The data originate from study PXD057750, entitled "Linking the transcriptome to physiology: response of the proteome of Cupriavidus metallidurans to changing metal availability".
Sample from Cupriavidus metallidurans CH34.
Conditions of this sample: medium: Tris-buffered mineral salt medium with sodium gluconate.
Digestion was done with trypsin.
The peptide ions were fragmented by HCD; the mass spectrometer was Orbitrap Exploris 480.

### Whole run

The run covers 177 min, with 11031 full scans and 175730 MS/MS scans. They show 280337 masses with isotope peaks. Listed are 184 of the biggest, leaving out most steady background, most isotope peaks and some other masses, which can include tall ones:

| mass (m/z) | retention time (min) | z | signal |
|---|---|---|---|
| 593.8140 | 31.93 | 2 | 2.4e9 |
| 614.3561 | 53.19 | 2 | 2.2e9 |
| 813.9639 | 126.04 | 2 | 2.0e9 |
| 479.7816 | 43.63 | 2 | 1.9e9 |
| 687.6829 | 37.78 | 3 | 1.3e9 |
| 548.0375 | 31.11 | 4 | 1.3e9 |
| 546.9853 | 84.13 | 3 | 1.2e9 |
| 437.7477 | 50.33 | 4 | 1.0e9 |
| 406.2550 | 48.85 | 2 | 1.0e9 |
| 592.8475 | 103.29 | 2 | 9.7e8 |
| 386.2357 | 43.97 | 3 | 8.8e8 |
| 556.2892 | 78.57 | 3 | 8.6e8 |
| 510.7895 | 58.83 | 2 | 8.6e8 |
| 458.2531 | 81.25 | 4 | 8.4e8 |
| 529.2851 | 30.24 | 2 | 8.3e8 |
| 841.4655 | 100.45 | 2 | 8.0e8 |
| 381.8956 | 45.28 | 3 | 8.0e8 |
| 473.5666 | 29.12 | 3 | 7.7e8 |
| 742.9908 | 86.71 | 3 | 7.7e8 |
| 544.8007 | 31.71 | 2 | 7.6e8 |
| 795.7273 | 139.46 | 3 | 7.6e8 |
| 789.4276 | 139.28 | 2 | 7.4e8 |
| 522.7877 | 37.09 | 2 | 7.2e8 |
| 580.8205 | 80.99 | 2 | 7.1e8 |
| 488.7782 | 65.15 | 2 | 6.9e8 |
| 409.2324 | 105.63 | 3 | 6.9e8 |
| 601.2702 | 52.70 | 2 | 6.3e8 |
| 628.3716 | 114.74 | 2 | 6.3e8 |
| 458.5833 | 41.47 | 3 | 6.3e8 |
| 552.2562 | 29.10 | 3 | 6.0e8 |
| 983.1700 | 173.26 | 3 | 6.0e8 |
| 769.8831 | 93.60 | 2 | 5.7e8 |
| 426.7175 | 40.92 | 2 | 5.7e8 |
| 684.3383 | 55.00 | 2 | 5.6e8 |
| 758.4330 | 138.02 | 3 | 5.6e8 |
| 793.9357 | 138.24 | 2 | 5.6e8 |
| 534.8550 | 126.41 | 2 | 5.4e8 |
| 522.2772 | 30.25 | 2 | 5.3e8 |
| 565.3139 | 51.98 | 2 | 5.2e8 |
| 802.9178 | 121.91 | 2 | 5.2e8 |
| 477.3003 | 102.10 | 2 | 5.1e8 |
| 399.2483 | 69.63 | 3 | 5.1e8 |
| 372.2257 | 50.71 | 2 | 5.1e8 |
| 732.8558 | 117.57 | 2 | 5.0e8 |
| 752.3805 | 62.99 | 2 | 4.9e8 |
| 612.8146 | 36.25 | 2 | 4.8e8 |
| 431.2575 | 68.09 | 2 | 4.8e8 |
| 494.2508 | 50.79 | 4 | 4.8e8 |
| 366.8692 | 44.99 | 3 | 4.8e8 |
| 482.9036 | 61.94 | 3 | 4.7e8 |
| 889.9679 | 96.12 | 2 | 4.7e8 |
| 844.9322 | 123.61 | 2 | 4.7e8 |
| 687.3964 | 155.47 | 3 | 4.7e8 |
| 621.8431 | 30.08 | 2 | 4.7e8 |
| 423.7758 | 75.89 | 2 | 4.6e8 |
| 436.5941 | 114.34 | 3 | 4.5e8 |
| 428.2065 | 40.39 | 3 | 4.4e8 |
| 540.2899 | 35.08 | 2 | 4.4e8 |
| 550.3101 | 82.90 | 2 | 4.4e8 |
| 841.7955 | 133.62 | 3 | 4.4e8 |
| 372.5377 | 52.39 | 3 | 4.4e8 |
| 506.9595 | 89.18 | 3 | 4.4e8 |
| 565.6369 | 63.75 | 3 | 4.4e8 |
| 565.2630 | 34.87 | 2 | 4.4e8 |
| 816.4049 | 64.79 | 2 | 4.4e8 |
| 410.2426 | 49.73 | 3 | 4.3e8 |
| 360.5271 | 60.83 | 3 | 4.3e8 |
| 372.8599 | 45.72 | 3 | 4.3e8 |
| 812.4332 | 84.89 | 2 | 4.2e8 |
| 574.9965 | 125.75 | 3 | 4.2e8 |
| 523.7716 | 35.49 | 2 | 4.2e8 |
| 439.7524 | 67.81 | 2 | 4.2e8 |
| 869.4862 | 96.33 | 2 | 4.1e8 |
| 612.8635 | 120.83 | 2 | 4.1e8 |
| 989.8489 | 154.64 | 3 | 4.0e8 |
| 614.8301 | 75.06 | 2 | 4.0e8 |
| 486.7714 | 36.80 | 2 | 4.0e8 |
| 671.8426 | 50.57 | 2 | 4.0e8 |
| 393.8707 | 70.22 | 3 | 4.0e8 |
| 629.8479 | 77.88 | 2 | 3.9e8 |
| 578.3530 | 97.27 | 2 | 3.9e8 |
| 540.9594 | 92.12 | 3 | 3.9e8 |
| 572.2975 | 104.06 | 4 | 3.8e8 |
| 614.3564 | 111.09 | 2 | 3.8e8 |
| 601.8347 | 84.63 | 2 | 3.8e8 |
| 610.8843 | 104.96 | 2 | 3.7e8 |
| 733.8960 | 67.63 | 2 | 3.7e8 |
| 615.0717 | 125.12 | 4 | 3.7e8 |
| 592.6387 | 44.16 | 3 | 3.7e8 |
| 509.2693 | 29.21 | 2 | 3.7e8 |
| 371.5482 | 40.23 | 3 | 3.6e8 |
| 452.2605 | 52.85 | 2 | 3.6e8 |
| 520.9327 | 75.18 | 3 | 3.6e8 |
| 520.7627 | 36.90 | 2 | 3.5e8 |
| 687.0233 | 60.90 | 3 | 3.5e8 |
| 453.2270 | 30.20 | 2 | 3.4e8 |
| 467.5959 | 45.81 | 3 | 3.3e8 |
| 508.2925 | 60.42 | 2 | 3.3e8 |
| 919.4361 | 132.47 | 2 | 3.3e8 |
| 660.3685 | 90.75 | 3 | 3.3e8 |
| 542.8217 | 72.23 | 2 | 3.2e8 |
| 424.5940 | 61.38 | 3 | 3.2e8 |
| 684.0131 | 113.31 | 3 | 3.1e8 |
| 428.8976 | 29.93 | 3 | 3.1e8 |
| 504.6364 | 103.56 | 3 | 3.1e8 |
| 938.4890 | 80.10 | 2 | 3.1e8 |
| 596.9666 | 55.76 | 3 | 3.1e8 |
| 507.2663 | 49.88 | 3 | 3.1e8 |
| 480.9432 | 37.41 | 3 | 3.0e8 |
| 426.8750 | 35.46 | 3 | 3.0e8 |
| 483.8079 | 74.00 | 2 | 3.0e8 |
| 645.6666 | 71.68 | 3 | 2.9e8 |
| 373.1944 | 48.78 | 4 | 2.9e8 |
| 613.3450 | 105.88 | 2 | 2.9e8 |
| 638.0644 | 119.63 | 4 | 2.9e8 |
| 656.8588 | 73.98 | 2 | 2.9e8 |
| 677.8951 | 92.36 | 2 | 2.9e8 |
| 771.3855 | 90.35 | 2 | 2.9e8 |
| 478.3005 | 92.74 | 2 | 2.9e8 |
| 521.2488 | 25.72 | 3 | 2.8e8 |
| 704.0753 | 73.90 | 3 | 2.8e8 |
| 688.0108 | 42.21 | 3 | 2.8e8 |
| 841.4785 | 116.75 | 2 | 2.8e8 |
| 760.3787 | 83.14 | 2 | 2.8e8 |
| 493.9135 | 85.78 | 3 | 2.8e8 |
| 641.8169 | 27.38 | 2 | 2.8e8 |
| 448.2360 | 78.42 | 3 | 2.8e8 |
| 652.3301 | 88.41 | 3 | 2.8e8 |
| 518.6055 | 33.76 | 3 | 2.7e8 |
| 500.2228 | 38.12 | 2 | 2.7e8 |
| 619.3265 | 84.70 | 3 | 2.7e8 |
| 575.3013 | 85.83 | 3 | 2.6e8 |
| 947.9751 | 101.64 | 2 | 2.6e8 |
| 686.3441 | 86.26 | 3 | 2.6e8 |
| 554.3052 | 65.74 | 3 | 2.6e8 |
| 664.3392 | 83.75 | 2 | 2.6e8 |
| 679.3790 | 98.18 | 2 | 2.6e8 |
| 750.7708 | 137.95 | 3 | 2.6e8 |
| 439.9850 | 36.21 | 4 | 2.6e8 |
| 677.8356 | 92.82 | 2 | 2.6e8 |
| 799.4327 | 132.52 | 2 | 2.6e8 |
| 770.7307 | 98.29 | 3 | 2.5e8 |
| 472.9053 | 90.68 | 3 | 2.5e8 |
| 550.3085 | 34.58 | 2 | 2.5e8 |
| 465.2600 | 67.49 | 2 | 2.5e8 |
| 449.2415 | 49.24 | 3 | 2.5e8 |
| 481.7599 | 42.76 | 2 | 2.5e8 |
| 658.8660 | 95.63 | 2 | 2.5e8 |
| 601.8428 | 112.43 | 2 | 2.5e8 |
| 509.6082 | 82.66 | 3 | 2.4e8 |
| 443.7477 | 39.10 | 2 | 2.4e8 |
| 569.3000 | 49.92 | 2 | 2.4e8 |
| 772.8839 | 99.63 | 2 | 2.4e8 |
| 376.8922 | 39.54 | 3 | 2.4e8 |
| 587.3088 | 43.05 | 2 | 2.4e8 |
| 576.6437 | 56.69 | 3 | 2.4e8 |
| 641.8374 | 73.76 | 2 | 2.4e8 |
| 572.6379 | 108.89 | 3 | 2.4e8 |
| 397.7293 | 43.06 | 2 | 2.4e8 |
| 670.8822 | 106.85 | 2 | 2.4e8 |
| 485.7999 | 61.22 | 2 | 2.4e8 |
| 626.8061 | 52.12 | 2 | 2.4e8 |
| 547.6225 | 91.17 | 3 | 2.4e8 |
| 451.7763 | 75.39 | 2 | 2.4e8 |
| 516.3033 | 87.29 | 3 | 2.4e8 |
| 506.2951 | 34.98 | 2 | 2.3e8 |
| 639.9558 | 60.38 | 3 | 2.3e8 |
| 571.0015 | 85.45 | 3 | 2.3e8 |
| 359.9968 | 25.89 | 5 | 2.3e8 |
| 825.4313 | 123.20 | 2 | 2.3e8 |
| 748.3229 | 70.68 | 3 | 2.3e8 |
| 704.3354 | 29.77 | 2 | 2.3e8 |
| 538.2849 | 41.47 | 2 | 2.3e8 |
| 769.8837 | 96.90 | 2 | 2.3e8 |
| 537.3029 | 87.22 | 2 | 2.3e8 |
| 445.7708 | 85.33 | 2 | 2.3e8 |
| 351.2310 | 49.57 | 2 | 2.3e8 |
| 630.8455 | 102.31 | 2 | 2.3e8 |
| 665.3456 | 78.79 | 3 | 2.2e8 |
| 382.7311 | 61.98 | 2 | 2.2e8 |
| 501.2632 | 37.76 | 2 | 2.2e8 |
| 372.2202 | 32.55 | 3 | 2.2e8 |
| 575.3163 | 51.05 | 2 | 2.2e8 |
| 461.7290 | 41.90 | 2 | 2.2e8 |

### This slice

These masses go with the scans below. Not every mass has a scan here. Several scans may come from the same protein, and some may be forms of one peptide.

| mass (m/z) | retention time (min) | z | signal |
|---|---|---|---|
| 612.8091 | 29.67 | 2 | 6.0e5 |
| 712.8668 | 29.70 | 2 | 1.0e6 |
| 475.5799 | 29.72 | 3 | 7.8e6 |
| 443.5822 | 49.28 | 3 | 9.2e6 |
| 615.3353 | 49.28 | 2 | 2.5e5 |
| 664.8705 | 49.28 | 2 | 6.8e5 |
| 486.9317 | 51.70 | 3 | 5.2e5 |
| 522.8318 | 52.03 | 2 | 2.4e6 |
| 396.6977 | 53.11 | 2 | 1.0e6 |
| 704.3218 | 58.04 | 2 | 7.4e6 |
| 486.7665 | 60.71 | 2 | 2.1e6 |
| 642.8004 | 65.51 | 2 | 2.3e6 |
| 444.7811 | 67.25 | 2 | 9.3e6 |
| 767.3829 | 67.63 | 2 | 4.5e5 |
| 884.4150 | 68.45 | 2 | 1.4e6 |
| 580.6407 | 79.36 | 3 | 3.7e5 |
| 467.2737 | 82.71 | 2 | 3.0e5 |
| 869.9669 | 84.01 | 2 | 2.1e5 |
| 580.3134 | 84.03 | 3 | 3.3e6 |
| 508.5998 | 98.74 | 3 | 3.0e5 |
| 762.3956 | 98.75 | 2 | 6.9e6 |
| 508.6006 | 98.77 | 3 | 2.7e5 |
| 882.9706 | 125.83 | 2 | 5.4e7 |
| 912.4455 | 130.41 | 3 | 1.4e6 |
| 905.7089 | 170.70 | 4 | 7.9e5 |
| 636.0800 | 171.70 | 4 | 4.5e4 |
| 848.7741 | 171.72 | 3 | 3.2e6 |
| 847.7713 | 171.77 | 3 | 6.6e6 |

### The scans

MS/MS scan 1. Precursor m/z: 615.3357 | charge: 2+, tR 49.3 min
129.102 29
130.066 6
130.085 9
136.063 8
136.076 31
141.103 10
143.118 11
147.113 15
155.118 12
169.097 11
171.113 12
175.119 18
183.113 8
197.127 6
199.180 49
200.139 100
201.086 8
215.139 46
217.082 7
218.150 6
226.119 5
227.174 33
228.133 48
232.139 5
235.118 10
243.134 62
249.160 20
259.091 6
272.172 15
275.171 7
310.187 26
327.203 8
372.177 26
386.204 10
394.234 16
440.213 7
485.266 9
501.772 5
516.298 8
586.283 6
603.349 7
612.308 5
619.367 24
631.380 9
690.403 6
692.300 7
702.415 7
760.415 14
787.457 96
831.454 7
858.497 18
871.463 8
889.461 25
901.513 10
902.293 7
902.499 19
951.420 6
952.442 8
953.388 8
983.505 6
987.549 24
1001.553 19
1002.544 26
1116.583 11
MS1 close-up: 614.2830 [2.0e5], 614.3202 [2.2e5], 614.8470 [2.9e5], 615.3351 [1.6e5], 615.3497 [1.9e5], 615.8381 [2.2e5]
Peak annotations: 175.119 [y1+], 272.172 [y2+], 619.367 [y5+], 310.187 [y5++], 690.403 [y6+], 787.457 [y7+], 394.234 [y7++], 858.497 [y8+], 1116.583 [y10+], 243.134 [b2+], 372.177 [b3+], 485.266 [y9-H2O++], 215.139 [a2+]
Interpretation: IEEAPAPHIPR (0.99)
Protein: Biotin carboxylase (accC, Q1LIT9)

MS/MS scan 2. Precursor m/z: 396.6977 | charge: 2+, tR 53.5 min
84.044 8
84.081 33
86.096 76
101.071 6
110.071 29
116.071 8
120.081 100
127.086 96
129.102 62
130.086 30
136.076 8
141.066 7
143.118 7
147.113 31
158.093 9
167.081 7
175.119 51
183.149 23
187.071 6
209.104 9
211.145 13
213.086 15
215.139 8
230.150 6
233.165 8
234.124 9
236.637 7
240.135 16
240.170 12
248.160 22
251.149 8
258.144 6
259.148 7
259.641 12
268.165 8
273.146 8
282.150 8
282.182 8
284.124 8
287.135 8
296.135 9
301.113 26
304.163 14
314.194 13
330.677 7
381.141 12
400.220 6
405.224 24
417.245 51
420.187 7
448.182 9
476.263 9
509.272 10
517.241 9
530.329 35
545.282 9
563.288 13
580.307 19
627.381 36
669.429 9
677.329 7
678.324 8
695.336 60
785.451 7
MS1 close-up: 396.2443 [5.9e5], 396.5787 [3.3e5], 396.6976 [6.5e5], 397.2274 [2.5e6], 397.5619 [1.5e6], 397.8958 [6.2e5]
Peak annotations: 147.113 [y1+], 417.245 [y4+], 580.307 [y5+], 213.086 [b2+], 129.102 [y1-H2O+], 130.086 [y1-NH3+], 400.220 [y4-NH3+], 563.288 [y5-NH3+], 282.150 [y5-NH3++], 330.677 [y6-NH3++], 84.044 [immonium Q-NH3], 84.081 [immonium K-NH3], 101.071 [immonium Q], 136.076 [immonium Y]
Interpretation: DPYQAAK (0.40); else something unlisted (0.60)
Protein: Glutathione S-transferase (gst, Q1LPR5), if the peptide is right

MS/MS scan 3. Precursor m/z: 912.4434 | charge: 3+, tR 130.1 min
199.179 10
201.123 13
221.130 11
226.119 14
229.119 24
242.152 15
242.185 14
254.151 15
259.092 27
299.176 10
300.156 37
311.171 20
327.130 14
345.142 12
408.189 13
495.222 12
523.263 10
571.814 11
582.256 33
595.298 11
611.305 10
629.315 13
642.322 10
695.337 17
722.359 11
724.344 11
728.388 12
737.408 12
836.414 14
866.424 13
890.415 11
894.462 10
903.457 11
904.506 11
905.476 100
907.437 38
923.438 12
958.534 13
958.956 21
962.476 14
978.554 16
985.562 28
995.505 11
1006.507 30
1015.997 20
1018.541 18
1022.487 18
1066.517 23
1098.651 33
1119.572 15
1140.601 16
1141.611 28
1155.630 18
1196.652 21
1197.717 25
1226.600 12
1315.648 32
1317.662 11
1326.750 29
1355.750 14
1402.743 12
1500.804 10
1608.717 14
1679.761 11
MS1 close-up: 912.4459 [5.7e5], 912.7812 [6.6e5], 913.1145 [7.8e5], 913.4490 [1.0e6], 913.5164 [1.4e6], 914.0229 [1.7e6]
Peak annotations: 408.189 [y3+], 495.222 [y4+], 582.256 [y5+], 695.337 [y6+], 905.476 [y8+], 1155.630 [y10+], 1315.648 [y11+], 923.438 [y16++], 958.956 [y17++], 242.152 [b3+], 300.156 [internal LAD], 345.142 [internal AGDT]
Interpretation: IAGDTFTLADC[Carbamidomethyl]AAIC[Carbamidomethyl]HLPLISSC[Carbamidomethyl]TK (0.90)
Protein: Glutathione S-transferase (gst, Q1LPR5)

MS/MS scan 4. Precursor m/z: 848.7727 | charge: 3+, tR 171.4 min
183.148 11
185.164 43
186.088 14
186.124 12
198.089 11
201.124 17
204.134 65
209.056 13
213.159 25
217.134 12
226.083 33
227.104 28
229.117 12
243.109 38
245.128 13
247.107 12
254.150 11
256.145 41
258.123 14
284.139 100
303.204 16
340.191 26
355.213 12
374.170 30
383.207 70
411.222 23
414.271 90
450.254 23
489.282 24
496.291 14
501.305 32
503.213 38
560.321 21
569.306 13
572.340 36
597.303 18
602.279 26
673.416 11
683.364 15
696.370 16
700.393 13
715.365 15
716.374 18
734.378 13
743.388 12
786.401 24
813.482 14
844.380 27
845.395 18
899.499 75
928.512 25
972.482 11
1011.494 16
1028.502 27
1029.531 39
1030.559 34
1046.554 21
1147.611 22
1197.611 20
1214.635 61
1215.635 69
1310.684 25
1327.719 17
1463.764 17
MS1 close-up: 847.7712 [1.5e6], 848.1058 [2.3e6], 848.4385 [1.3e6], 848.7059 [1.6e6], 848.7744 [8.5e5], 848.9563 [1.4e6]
Peak annotations: 204.134 [y2+], 414.271 [y4+], 501.305 [y5+], 572.340 [y6+], 700.393 [y7+], 813.482 [y8+], 928.512 [y9+], 1214.635 [y12+], 1327.719 [y13+], 243.109 [b2+], 844.380 [b7+], 1028.502 [b9+], 186.124 [y2-H2O+], 1197.611 [y12-NH3+], 1310.684 [y13-NH3+], 226.083 [b2-NH3+], 374.170 [internal PFE], 503.213 [internal PFEE], 602.279 [internal PFEEV], 715.365 [internal PFEEVL], 716.374 [internal PFEEVL iso1], 1215.635 [y12+ iso1]
Interpretation: NQPFEEVLAWLGQTDLQASPLGK at M+3 (0.99)
Protein: Glutathione S-transferase (gst, Q1LPR5)

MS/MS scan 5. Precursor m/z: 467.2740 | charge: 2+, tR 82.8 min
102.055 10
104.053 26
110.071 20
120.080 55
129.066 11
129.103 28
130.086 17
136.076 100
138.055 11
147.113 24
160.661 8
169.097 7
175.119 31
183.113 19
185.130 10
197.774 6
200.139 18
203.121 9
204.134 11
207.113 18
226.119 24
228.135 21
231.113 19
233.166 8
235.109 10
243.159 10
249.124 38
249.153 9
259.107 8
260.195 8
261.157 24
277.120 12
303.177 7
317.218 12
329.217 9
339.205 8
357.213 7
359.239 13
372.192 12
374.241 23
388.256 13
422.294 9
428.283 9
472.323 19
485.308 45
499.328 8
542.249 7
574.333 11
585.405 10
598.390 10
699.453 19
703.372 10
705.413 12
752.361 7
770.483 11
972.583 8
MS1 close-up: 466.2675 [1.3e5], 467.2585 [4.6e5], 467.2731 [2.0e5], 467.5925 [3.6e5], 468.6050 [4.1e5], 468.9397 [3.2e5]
Peak annotations: no assignments
Interpretation: not identified
A peptide near this m/z would explain some peaks: AGVMVTDGALPAGIK, 3+, precursor 467.26. Ions: 129.066 [b2+], 147.113 [y1+], 228.135 [b3+], 260.195 [y2+], 317.218 [y3+], 388.256 [y4+], 485.308 [y5+], 598.390 [y6+]

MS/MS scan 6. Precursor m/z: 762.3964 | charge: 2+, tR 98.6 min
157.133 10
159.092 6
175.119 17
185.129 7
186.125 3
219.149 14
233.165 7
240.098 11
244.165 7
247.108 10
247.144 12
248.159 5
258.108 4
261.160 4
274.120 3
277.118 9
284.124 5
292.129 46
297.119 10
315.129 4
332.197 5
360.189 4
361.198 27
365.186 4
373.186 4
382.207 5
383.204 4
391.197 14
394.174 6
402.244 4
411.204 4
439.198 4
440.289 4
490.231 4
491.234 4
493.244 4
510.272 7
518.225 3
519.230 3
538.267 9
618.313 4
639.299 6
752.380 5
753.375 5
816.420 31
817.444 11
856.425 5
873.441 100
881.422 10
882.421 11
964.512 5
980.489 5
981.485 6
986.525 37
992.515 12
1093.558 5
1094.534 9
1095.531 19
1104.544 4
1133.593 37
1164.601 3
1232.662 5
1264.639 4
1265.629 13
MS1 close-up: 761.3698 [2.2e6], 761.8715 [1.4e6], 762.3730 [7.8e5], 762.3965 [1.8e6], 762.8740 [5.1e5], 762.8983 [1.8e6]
Peak annotations: 175.119 [y1+], 402.244 [y3+], 618.313 [y5+], 816.420 [y7+], 873.441 [y8+], 986.525 [y9+], 1133.593 [y10+], 1232.662 [y11+], 292.129 [b3+], 391.197 [b4+], 538.267 [b5+], 274.120 [b3-H2O+], 373.186 [b4-H2O+], 1104.544 [b11-H2O+], 510.272 [a5+], 219.149 [internal FV-CO], 233.165 [internal FI-CO], 247.144 [internal FV], 261.160 [internal FI]
Interpretation: SGFVFIGPTSENIR (0.99)
Protein: Biotin carboxylase (accC, Q1LIT9)

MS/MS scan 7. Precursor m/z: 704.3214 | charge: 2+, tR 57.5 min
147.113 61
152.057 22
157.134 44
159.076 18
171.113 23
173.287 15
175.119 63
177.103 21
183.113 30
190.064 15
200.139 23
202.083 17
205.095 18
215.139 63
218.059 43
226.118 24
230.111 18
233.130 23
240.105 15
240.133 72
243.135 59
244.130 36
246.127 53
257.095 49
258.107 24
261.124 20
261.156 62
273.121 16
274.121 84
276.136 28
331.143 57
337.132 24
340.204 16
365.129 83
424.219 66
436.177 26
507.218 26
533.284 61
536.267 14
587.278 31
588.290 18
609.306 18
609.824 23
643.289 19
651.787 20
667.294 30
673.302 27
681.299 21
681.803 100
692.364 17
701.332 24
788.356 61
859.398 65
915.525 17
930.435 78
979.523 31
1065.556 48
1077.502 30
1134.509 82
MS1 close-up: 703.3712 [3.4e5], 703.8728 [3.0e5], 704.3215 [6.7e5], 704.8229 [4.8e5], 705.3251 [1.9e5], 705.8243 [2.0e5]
Peak annotations: 147.113 [y1+], 261.156 [y2+], 424.219 [y3+], 587.278 [y4+], 701.332 [y5+], 788.356 [y6+], 859.398 [y7+], 930.435 [y8+], 1077.502 [y9+], 1134.509 [y10+], 274.121 [b2+], 331.143 [b3+], 244.130 [y2-NH3+], 246.127 [a2+], 230.111 [internal AAS], 273.121 [internal ASN], 276.136 [internal GFA], 365.129 [internal C[Carbamidomethyl]GF]
Interpretation: LC[Carbamidomethyl]GFAASNYYNK (0.99)
Protein: Glutathione S-transferase (gst, Q1LPR5)

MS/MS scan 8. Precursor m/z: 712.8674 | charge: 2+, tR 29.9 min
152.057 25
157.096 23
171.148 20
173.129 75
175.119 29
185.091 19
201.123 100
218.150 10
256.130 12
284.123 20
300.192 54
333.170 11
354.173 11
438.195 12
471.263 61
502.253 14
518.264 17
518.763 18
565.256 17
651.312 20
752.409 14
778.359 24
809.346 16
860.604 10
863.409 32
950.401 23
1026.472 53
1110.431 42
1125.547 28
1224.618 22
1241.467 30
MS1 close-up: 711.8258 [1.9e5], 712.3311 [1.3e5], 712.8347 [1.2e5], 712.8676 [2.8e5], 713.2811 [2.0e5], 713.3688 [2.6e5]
Peak annotations: 218.150 [y2+], 863.409 [y8+], 1026.472 [y9+], 1125.547 [y10+], 1224.618 [y11+], 201.123 [b2+], 300.192 [b3+], 173.129 [a2+]
Interpretation: TVVVYSEADKDAK (0.90)
Protein: Biotin carboxylase (accC, Q1LIT9)

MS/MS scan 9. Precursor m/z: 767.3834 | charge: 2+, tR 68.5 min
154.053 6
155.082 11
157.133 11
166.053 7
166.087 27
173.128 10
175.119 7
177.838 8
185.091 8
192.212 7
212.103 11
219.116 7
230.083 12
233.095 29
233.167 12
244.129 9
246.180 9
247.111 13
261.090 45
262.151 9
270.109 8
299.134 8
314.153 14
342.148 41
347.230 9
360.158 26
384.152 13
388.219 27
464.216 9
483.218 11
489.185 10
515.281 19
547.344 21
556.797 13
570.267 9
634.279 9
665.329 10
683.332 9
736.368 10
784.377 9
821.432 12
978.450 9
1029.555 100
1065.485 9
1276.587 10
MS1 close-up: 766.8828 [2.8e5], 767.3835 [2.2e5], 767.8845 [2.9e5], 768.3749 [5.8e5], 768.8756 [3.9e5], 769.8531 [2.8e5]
Peak annotations: no assignments
Interpretation: unknown

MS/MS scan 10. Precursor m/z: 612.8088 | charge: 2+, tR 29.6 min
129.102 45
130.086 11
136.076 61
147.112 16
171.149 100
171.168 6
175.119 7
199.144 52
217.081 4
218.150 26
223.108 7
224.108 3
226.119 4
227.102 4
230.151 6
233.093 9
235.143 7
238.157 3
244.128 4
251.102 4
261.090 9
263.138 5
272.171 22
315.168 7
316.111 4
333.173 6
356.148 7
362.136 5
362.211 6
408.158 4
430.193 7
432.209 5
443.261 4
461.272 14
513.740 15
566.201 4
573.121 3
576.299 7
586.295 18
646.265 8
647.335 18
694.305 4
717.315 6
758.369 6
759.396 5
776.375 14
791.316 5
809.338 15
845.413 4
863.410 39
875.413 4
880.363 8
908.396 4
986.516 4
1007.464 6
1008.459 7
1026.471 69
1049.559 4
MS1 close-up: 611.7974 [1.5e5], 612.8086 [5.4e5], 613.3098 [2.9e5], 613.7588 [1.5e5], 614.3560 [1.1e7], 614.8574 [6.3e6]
Compared with scan 8, the neutral mass is about 200.12 Da lighter. Recurring here: that scan's y2+, y8+ and y9+.
Peak annotations: 147.112 [y1+], 218.150 [y2+], 333.173 [y3+], 461.272 [y4+], 576.299 [y5+], 647.335 [y6+], 776.375 [y7+], 863.410 [y8+], 432.209 [y8++], 1026.471 [y9+], 513.740 [y9++], 199.144 [b2+], 362.211 [b3+], 1007.464 [b9+], 129.102 [y1-H2O+], 130.086 [y1-NH3+], 315.168 [y3-H2O+], 443.261 [y4-H2O+], 758.369 [y7-H2O+], 1008.459 [y9-H2O+], 875.413 [b8-NH3+], 171.149 [a2+], 217.081 [internal SE], 223.108 [internal YS-CO], 233.093 [internal YS-H2O], 235.143 [internal VY-CO], 244.128 [internal DK], 251.102 [internal YS], 263.138 [internal VY], 430.193 [internal ADKD], 136.076 [immonium Y]
Interpretation: VVYSEADKDAK (0.99)
Protein: Biotin carboxylase (accC, Q1LIT9)

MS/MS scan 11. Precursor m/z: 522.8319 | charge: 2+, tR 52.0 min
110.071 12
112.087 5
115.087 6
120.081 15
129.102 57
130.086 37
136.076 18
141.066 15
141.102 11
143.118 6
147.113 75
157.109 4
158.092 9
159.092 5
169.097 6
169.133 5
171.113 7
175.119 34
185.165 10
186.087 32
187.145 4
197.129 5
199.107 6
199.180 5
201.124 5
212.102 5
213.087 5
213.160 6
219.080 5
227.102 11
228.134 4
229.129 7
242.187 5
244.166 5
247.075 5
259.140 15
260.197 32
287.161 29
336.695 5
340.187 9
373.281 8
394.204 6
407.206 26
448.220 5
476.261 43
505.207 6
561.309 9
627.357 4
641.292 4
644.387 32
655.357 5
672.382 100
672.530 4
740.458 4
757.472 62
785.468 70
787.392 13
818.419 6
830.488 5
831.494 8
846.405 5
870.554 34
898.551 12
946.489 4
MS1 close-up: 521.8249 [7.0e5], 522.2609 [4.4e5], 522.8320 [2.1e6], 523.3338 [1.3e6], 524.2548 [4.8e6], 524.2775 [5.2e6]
Peak annotations: 147.113 [y1+], 260.197 [y2+], 373.281 [y3+], 476.261 [b4+], 287.161 [b5++], 672.382 [b6+], 336.695 [b6++], 785.468 [b7+], 898.551 [b8+], 129.102 [y1-H2O+], 130.086 [y1-NH3+], 242.187 [y2-H2O+], 655.357 [b6-NH3+], 644.387 [a6+], 757.472 [a7+], 870.554 [a8+], 169.133 [internal PV-CO], 185.165 [internal VI-CO], 197.129 [internal PV], 213.160 [internal VI], 112.087 [immonium R-NH3], 136.076 [immonium Y]
Interpretation: RVGYPVIIK (0.99)
Protein: Biotin carboxylase (accC, Q1LIT9)

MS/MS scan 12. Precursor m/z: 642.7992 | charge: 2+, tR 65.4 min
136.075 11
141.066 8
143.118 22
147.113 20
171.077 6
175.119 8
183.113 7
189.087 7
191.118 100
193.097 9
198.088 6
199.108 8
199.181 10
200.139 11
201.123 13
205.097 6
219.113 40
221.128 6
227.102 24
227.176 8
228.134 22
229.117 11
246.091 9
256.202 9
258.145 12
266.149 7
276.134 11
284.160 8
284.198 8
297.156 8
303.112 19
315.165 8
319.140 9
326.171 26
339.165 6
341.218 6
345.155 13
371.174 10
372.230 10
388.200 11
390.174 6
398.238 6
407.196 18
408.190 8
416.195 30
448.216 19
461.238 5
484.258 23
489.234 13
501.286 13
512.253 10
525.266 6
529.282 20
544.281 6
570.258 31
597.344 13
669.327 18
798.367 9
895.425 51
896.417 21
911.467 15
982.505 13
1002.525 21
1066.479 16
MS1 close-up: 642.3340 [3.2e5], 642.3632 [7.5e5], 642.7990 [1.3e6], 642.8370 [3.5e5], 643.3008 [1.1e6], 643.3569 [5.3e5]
Peak annotations: 147.113 [y1+], 407.196 [y3+], 570.258 [y4+], 669.327 [y5+], 798.367 [y6+], 895.425 [y7+], 448.216 [y7++], 1066.479 [y9+], 219.113 [b2+], 276.134 [b3+], 390.174 [b4+], 258.145 [y2-H2O+], 191.118 [a2+], 319.140 [internal FGN], 326.171 [internal PEV], 416.195 [internal FGNP], 489.234 [internal PEVY], 136.075 [immonium Y]
Interpretation: AFGNPEVYMEK (0.99)
Protein: Biotin carboxylase (accC, Q1LIT9)

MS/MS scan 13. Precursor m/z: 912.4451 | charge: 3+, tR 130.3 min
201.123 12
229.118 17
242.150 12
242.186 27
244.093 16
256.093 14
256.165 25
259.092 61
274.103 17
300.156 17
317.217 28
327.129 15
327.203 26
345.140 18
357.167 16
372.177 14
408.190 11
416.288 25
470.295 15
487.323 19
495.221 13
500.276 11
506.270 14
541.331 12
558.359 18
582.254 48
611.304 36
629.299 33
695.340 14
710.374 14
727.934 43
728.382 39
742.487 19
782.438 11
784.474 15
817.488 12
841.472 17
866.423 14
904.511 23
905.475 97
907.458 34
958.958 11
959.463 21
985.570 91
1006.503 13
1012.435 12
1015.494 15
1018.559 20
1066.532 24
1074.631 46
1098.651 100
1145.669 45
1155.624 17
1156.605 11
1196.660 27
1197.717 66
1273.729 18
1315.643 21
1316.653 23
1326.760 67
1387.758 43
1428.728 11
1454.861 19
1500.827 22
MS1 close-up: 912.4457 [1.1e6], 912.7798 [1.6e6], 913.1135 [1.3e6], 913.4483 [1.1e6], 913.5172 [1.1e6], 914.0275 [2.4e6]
Same precursor as scan 3 and at about the same time. Shared peaks include that scan's y3+, y4+, y5+, y6+, y8+, y10+, y11+ and y17++.
Peak annotations: 408.190 [y3+], 495.221 [y4+], 582.254 [y5+], 695.340 [y6+], 905.475 [y8+], 1018.559 [y9+], 1155.624 [y10+], 1315.643 [y11+], 1428.728 [y12+], 958.958 [y17++], 1015.494 [y18++], 242.150 [b3+], 1006.503 [y18-H2O++], 959.463 [y17++ iso1], 1316.653 [y11+ iso1]
Interpretation: IAGDTFTLADC[Carbamidomethyl]AAIC[Carbamidomethyl]HLPLISSC[Carbamidomethyl]TK (0.99)
Protein: Glutathione S-transferase (gst, Q1LPR5)

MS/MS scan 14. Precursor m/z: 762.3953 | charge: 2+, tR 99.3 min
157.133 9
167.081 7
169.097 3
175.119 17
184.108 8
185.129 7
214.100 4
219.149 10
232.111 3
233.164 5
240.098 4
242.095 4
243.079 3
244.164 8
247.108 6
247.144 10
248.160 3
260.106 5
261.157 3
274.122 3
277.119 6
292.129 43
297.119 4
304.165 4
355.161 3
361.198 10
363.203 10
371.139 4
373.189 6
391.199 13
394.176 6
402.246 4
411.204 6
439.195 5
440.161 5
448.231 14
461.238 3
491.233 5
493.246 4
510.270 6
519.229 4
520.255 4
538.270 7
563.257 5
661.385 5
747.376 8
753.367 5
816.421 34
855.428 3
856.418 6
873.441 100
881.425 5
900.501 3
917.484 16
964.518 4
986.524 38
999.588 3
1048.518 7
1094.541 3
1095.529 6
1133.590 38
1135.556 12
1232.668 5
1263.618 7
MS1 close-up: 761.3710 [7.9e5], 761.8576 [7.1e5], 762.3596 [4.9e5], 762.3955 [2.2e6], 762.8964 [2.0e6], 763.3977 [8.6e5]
The same precursor as scan 6. The peaks in common include scan 6's b5+, y1+, y3+, y7+, y8+, y9+, y10+ and y11+.
Peak annotations: 175.119 [y1+], 402.246 [y3+], 816.421 [y7+], 873.441 [y8+], 986.524 [y9+], 1133.590 [y10+], 1232.668 [y11+], 292.129 [b3+], 391.199 [b4+], 538.270 [b5+], 855.428 [y8-H2O+], 856.418 [y8-NH3+], 274.122 [b3-H2O+], 373.189 [b4-H2O+], 520.255 [b5-H2O+], 363.203 [a4+], 510.270 [a5+], 219.149 [internal FV-CO], 233.164 [internal FI-CO], 247.144 [internal FV], 261.157 [internal FI], 304.165 [internal GFV]
Interpretation: SGFVFIGPTSENIR (0.99)
Protein: Biotin carboxylase (accC, Q1LIT9)

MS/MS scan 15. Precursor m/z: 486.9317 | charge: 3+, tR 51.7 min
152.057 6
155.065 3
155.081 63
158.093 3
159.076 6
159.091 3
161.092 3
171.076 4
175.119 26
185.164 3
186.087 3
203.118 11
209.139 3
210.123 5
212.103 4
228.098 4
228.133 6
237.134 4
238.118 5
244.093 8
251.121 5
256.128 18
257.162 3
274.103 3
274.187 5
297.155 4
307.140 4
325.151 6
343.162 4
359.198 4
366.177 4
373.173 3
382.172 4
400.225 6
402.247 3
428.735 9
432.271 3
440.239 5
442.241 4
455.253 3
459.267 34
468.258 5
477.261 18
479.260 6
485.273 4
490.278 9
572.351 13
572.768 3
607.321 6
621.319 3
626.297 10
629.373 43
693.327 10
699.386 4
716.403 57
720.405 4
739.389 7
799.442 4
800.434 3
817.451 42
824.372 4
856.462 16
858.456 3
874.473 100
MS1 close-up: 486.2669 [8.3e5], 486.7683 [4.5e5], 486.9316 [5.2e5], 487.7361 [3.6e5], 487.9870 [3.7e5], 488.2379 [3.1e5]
Peak annotations: 175.119 [y1+], 440.239 [y3+], 626.297 [y5+], 739.389 [y6+], 237.134 [b2+], 366.177 [b3+], 479.260 [b4+], 607.321 [b5+], 720.405 [b6+], 158.093 [y1-NH3+], 209.139 [a2+]
Interpretation: HVEIQILADQHR (0.90)
Protein: Biotin carboxylase (accC, Q1LIT9)

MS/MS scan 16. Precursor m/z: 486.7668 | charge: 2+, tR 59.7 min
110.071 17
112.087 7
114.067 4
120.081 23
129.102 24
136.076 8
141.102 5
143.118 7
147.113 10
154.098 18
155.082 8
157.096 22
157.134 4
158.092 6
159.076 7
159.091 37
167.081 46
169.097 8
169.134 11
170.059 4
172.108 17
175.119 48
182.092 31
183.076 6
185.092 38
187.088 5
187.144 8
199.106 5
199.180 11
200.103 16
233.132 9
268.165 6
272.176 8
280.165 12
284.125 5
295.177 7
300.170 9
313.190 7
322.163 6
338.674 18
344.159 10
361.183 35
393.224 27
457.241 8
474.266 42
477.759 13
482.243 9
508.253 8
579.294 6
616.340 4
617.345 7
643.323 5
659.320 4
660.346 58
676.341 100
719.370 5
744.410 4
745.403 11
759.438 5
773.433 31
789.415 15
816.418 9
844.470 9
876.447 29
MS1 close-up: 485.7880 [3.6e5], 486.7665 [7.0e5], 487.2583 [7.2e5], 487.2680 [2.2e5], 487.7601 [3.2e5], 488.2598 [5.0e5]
Peak annotations: 175.119 [y1+], 361.183 [y3+], 474.266 [y4+], 660.346 [y5+], 773.433 [y6+], 844.470 [y7+], 200.103 [b2+], 313.190 [b3+], 158.092 [y1-NH3+], 344.159 [y3-NH3+], 457.241 [y4-NH3+], 643.323 [y5-NH3+], 322.163 [y5-NH3++], 182.092 [b2-H2O+], 183.076 [b2-NH3+], 295.177 [b3-H2O+], 482.243 [b4-NH3+], 172.108 [a2+], 477.759 [precursor-H2O++], 112.087 [immonium R-NH3], 159.091 [immonium W]
Interpretation: QAIWLGER (0.99)
Protein: Biotin carboxylase (accC, Q1LIT9)

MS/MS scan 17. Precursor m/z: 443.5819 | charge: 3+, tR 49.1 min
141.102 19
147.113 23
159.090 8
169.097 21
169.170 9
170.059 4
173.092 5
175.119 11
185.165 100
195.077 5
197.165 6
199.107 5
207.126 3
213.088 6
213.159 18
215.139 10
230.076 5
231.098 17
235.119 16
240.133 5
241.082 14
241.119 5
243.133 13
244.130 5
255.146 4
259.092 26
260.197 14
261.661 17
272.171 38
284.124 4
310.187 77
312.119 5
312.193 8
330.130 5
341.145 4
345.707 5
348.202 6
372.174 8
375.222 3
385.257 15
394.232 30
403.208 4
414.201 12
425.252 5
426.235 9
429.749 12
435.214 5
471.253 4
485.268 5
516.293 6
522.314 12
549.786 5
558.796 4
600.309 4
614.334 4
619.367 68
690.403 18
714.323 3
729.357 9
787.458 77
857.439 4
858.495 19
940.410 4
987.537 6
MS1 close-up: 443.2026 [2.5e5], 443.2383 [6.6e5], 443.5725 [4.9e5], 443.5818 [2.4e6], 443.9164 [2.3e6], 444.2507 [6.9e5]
Against scan 1, the neutral mass is about 99.07 Da heavier. The two peak together, so the shorter may have broken off the longer in the ion source. Recurring here: that scan's y1+, y2+, y5+, y5++, y6+, y7+, y7++ and y8+.
Peak annotations: 175.119 [y1+], 272.171 [y2+], 385.257 [y3+], 522.314 [y4+], 261.661 [y4++], 619.367 [y5+], 310.187 [y5++], 690.403 [y6+], 345.707 [y6++], 787.458 [y7+], 394.232 [y7++], 858.495 [y8+], 429.749 [y8++], 987.537 [y9+], 558.796 [y10++], 213.159 [b2+], 255.146 [y2-NH3+], 485.268 [y9-H2O++], 549.786 [y10-H2O++], 185.165 [a2+], 141.102 [internal AP-CO], 169.097 [internal AP], 207.126 [internal PH-CO], 215.139 [internal IE-CO], 231.098 [internal EE-CO], 235.119 [internal PH], 240.133 [internal APA], 241.082 [internal EE-H2O], 243.133 [internal IE], 259.092 [internal EE], 312.119 [internal EEA-H2O], 330.130 [internal EEA], 348.202 [internal PHI], 372.174 [internal IEE], 403.208 [internal PAPH], 516.293 [internal PAPHI]
Interpretation: VIEEAPAPHIPR (0.99)
Protein: Biotin carboxylase (accC, Q1LIT9)

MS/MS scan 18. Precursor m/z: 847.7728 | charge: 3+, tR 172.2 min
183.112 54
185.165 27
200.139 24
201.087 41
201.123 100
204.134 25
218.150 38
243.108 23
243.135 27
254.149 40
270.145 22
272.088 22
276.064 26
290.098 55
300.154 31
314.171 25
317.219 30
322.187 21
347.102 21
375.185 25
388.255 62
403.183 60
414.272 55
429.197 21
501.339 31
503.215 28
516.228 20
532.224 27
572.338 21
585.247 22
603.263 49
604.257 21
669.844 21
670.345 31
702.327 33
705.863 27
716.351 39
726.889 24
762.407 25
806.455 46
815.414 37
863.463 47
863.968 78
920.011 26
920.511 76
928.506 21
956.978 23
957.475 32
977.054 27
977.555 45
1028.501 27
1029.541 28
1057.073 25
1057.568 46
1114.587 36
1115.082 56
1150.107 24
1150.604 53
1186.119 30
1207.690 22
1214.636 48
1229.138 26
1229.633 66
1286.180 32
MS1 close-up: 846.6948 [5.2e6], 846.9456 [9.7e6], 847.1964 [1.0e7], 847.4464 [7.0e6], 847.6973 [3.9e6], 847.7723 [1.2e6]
Peak annotations: 204.134 [y2+], 317.219 [y3+], 414.272 [y4+], 572.338 [y6+], 928.506 [y9+], 1214.636 [y12+], 1150.107 [y21++], 243.108 [b2+], 1028.501 [b9+], 1150.604 [y21++ iso1]
Interpretation: NQPFEEVLAWLGQTDLQASPLGK (0.90)
Protein: Glutathione S-transferase (gst, Q1LPR5)
Probable second peptide in the scan: ISSDIEAVLSAADC[Carbamidomethyl]LIDFTRPEGTLAHLAVAK, 4+, precursor 846.69. Ions: 201.123 [b2+], 218.150 [y2+], 388.255 [y4+], 403.183 [b4+], 501.339 [y5+], 815.414 [b8+]

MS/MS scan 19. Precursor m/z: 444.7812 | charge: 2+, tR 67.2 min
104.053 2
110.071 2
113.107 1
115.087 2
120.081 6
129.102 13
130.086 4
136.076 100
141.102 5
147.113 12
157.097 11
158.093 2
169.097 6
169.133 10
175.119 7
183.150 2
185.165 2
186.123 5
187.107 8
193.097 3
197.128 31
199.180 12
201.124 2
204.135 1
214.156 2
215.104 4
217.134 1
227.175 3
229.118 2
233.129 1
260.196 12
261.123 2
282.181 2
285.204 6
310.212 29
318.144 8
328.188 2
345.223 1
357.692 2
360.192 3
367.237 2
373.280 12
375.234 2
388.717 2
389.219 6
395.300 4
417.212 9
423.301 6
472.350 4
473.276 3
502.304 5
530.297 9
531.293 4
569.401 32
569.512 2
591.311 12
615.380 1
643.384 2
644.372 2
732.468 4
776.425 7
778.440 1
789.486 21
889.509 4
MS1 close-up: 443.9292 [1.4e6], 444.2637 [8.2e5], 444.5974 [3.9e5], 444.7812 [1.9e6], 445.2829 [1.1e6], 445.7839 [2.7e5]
Relative to scan 11, the neutral mass is about 156.10 Da lighter. The peaks in common include that scan's y1+, y2+ and y3+.
Peak annotations: 147.113 [y1+], 260.196 [y2+], 373.280 [y3+], 472.350 [y4+], 569.401 [y5+], 285.204 [y5++], 732.468 [y6+], 789.486 [y7+], 157.097 [b2+], 417.212 [b4+], 130.086 [y1-NH3+], 129.102 [a2+], 389.219 [a4+], 169.133 [internal PV-CO], 197.128 [internal PV], 199.180 [internal II-CO], 227.175 [internal II], 233.129 [internal YP-CO], 261.123 [internal YP], 310.212 [internal PVI], 318.144 [internal GYP], 360.192 [internal YPV], 473.276 [internal YPVI], 136.076 [immonium Y]
Interpretation: VGYPVIIK (0.99)
Protein: Biotin carboxylase (accC, Q1LIT9)

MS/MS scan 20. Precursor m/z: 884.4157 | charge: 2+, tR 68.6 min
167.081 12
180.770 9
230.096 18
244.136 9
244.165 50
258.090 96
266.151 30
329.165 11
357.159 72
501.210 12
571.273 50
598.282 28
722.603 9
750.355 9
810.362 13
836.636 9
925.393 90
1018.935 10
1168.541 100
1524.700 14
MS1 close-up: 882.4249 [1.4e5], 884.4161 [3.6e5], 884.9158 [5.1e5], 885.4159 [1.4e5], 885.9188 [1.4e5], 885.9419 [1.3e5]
Peak annotations: 244.165 [y2+], 571.273 [y5+], 1168.541 [y12+], 1524.700 [y15+], 501.210 [b5+], 357.159 [internal VPC[Carbamidomethyl]]
Interpretation: SGVPC[Carbamidomethyl]VPGSDGALPDDPK (0.90)
Protein: Biotin carboxylase (accC, Q1LIT9)

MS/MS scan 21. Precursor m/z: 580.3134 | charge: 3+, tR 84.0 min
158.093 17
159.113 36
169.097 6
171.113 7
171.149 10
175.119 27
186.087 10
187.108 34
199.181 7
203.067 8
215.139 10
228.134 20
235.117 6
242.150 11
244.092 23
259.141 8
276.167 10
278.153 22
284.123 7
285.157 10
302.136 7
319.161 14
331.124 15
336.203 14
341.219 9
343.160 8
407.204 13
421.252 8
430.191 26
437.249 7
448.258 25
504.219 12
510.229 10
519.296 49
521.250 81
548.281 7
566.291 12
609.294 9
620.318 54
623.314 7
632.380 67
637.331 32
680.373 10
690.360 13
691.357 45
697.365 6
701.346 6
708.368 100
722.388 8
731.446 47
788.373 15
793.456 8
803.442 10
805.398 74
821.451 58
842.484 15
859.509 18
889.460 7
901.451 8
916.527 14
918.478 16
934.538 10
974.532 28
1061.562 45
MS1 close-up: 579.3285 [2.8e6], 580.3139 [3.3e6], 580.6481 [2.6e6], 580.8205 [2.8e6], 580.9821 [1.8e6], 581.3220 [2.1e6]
Peak annotations: 175.119 [y1+], 276.167 [y2+], 407.204 [y3+], 521.250 [y4+], 620.318 [y5+], 691.357 [y6+], 805.398 [y7+], 918.478 [y8+], 336.203 [b3+], 437.249 [b4+], 566.291 [b5+], 637.331 [b6+], 708.368 [b7+], 821.451 [b8+], 934.538 [b9+], 158.093 [y1-NH3+], 259.141 [y2-NH3+], 504.219 [y4-NH3+], 788.373 [y7-NH3+], 901.451 [y8-NH3+], 548.281 [b5-H2O+], 690.360 [b7-H2O+], 803.442 [b8-H2O+], 916.527 [b9-H2O+], 171.149 [a2+], 680.373 [a7+], 793.456 [a8+], 171.113 [internal AV], 186.087 [internal NA], 228.134 [internal LN], 285.157 [internal NAV], 341.219 [internal LLN]
Interpretation: VVHTEAALLNAVNMTR (0.99)
Protein: Biotin carboxylase (accC, Q1LIT9)
Probable second peptide in the scan: VSDQVIAGLMK, 2+, precursor 580.82. Ions: 187.108 [b2+], 278.153 [y2+], 302.136 [b3+], 430.191 [b4+], 448.258 [y4+], 519.296 [y5+], 632.380 [y6+], 731.446 [y7+], 859.509 [y8+], 974.532 [y9+], 1061.562 [y10+]

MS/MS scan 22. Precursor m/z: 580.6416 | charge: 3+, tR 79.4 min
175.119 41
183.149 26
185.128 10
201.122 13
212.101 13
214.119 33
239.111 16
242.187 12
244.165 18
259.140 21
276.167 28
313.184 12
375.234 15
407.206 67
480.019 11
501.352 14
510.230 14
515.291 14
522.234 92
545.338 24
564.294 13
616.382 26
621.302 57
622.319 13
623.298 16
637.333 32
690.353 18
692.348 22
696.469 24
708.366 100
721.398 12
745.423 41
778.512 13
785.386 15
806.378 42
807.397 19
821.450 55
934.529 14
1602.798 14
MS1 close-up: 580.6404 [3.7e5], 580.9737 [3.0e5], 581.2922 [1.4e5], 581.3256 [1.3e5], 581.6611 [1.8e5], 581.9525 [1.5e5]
Relative to scan 21, this peptide measures about 0.98 Da heavier. Shared peaks include scan 21's b6+, b7+, b8+, b9+, y1+, y2+ and y3+. Shifted by that mass: scan 21's y4+ to 522.234, y5+ to 621.302, y6+ to 692.348, y7+ to 806.378.
Peak annotations: 175.119 [y1+], 276.167 [y2+], 407.206 [y3+], 522.234 [y4+], 621.302 [y5+], 692.348 [y6+], 806.378 [y7+], 637.333 [b6+], 708.366 [b7+], 821.450 [b8+], 934.529 [b9+], 259.140 [y2-NH3+], 690.353 [b7-H2O+], 185.128 [internal AL], 239.111 [internal HT]
Interpretation: VVHTEAALLNAVN[Deamidated]MTR (0.99)
Protein: Biotin carboxylase (accC, Q1LIT9)

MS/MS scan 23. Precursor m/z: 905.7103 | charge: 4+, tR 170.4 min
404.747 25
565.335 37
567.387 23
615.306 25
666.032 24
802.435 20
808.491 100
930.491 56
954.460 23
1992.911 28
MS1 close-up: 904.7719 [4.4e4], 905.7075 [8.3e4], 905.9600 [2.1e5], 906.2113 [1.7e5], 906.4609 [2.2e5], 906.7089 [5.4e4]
Peak annotations: 567.387 [y5+], 808.491 [y8+], 404.747 [y8++], 802.435 [b7+], 930.491 [b9+], 565.335 [internal PGSPLL]
Interpretation: VPYIITDAGPLC[Carbamidomethyl]ESEVIDEYIEAAYPGSPLLPK (0.60); else something unlisted (0.40)
Protein: Glutathione S-transferase (gst, Q1LPR5), if the peptide is right

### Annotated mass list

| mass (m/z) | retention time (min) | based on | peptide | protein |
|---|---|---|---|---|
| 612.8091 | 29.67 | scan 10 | VVYSEADKDAK | accC |
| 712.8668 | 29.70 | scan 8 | TVVVYSEADKDAK | accC |
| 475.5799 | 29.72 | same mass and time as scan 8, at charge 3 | TVVVYSEADKDAK | accC |
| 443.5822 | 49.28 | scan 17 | VIEEAPAPHIPR | accC |
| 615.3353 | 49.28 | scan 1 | IEEAPAPHIPR | accC |
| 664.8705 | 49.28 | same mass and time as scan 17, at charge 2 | VIEEAPAPHIPR | accC |
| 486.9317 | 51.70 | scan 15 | HVEIQILADQHR | accC |
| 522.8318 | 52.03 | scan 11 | RVGYPVIIK | accC |
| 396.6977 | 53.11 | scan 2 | DPYQAAK (only a guess) | gst, if the peptide is right |
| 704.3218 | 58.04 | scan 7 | LC[Carbamidomethyl]GFAASNYYNK | gst |
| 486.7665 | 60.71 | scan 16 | QAIWLGER | accC |
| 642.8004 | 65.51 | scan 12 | AFGNPEVYMEK | accC |
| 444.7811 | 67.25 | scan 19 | VGYPVIIK | accC |
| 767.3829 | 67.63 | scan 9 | unknown | - |
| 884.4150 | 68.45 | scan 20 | SGVPC[Carbamidomethyl]VPGSDGALPDDPK | accC |
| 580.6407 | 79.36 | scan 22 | VVHTEAALLNAVN[Deamidated]MTR | accC |
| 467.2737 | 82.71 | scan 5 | unknown | - |
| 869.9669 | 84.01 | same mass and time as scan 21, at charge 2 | VVHTEAALLNAVNMTR | accC |
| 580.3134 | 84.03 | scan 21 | VVHTEAALLNAVNMTR | accC |
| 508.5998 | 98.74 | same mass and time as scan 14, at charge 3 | SGFVFIGPTSENIR | accC |
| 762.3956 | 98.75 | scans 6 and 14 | SGFVFIGPTSENIR | accC |
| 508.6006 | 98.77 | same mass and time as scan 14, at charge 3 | SGFVFIGPTSENIR | accC |
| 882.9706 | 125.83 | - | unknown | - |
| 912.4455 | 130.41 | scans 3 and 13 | IAGDTFTLADC[Carbamidomethyl]AAIC[Carbamidomethyl]HLPLISSC[Carbamidomethyl]TK | gst |
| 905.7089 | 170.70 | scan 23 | VPYIITDAGPLC[Carbamidomethyl]ESEVIDEYIEAAYPGSPLLPK (uncertain) | gst, if the peptide is right |
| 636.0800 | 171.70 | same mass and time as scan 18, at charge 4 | NQPFEEVLAWLGQTDLQASPLGK | gst |
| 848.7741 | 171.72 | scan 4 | NQPFEEVLAWLGQTDLQASPLGK at M+3 | gst |
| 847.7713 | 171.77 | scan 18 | NQPFEEVLAWLGQTDLQASPLGK | gst |

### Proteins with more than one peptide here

- Scans 1, 6, 8, 10, 11, 12, 14, 15, 16, 17, 19, 20, 21 and 22: 12 peptides of Biotin carboxylase (accC, Q1LIT9). These scans cover residues 50-62, 120-133, 148-165, 173-181, 193-208, 214-224, 231-250 and 261-272 of its 477 residues.
- Scans 3, 4, 7, 13 and 18: 3 peptides of Glutathione S-transferase (gst, Q1LPR5). These scans cover residues 4-15, 24-46 and 144-168 of its 213 residues. Scans 2 and 23 may belong here too.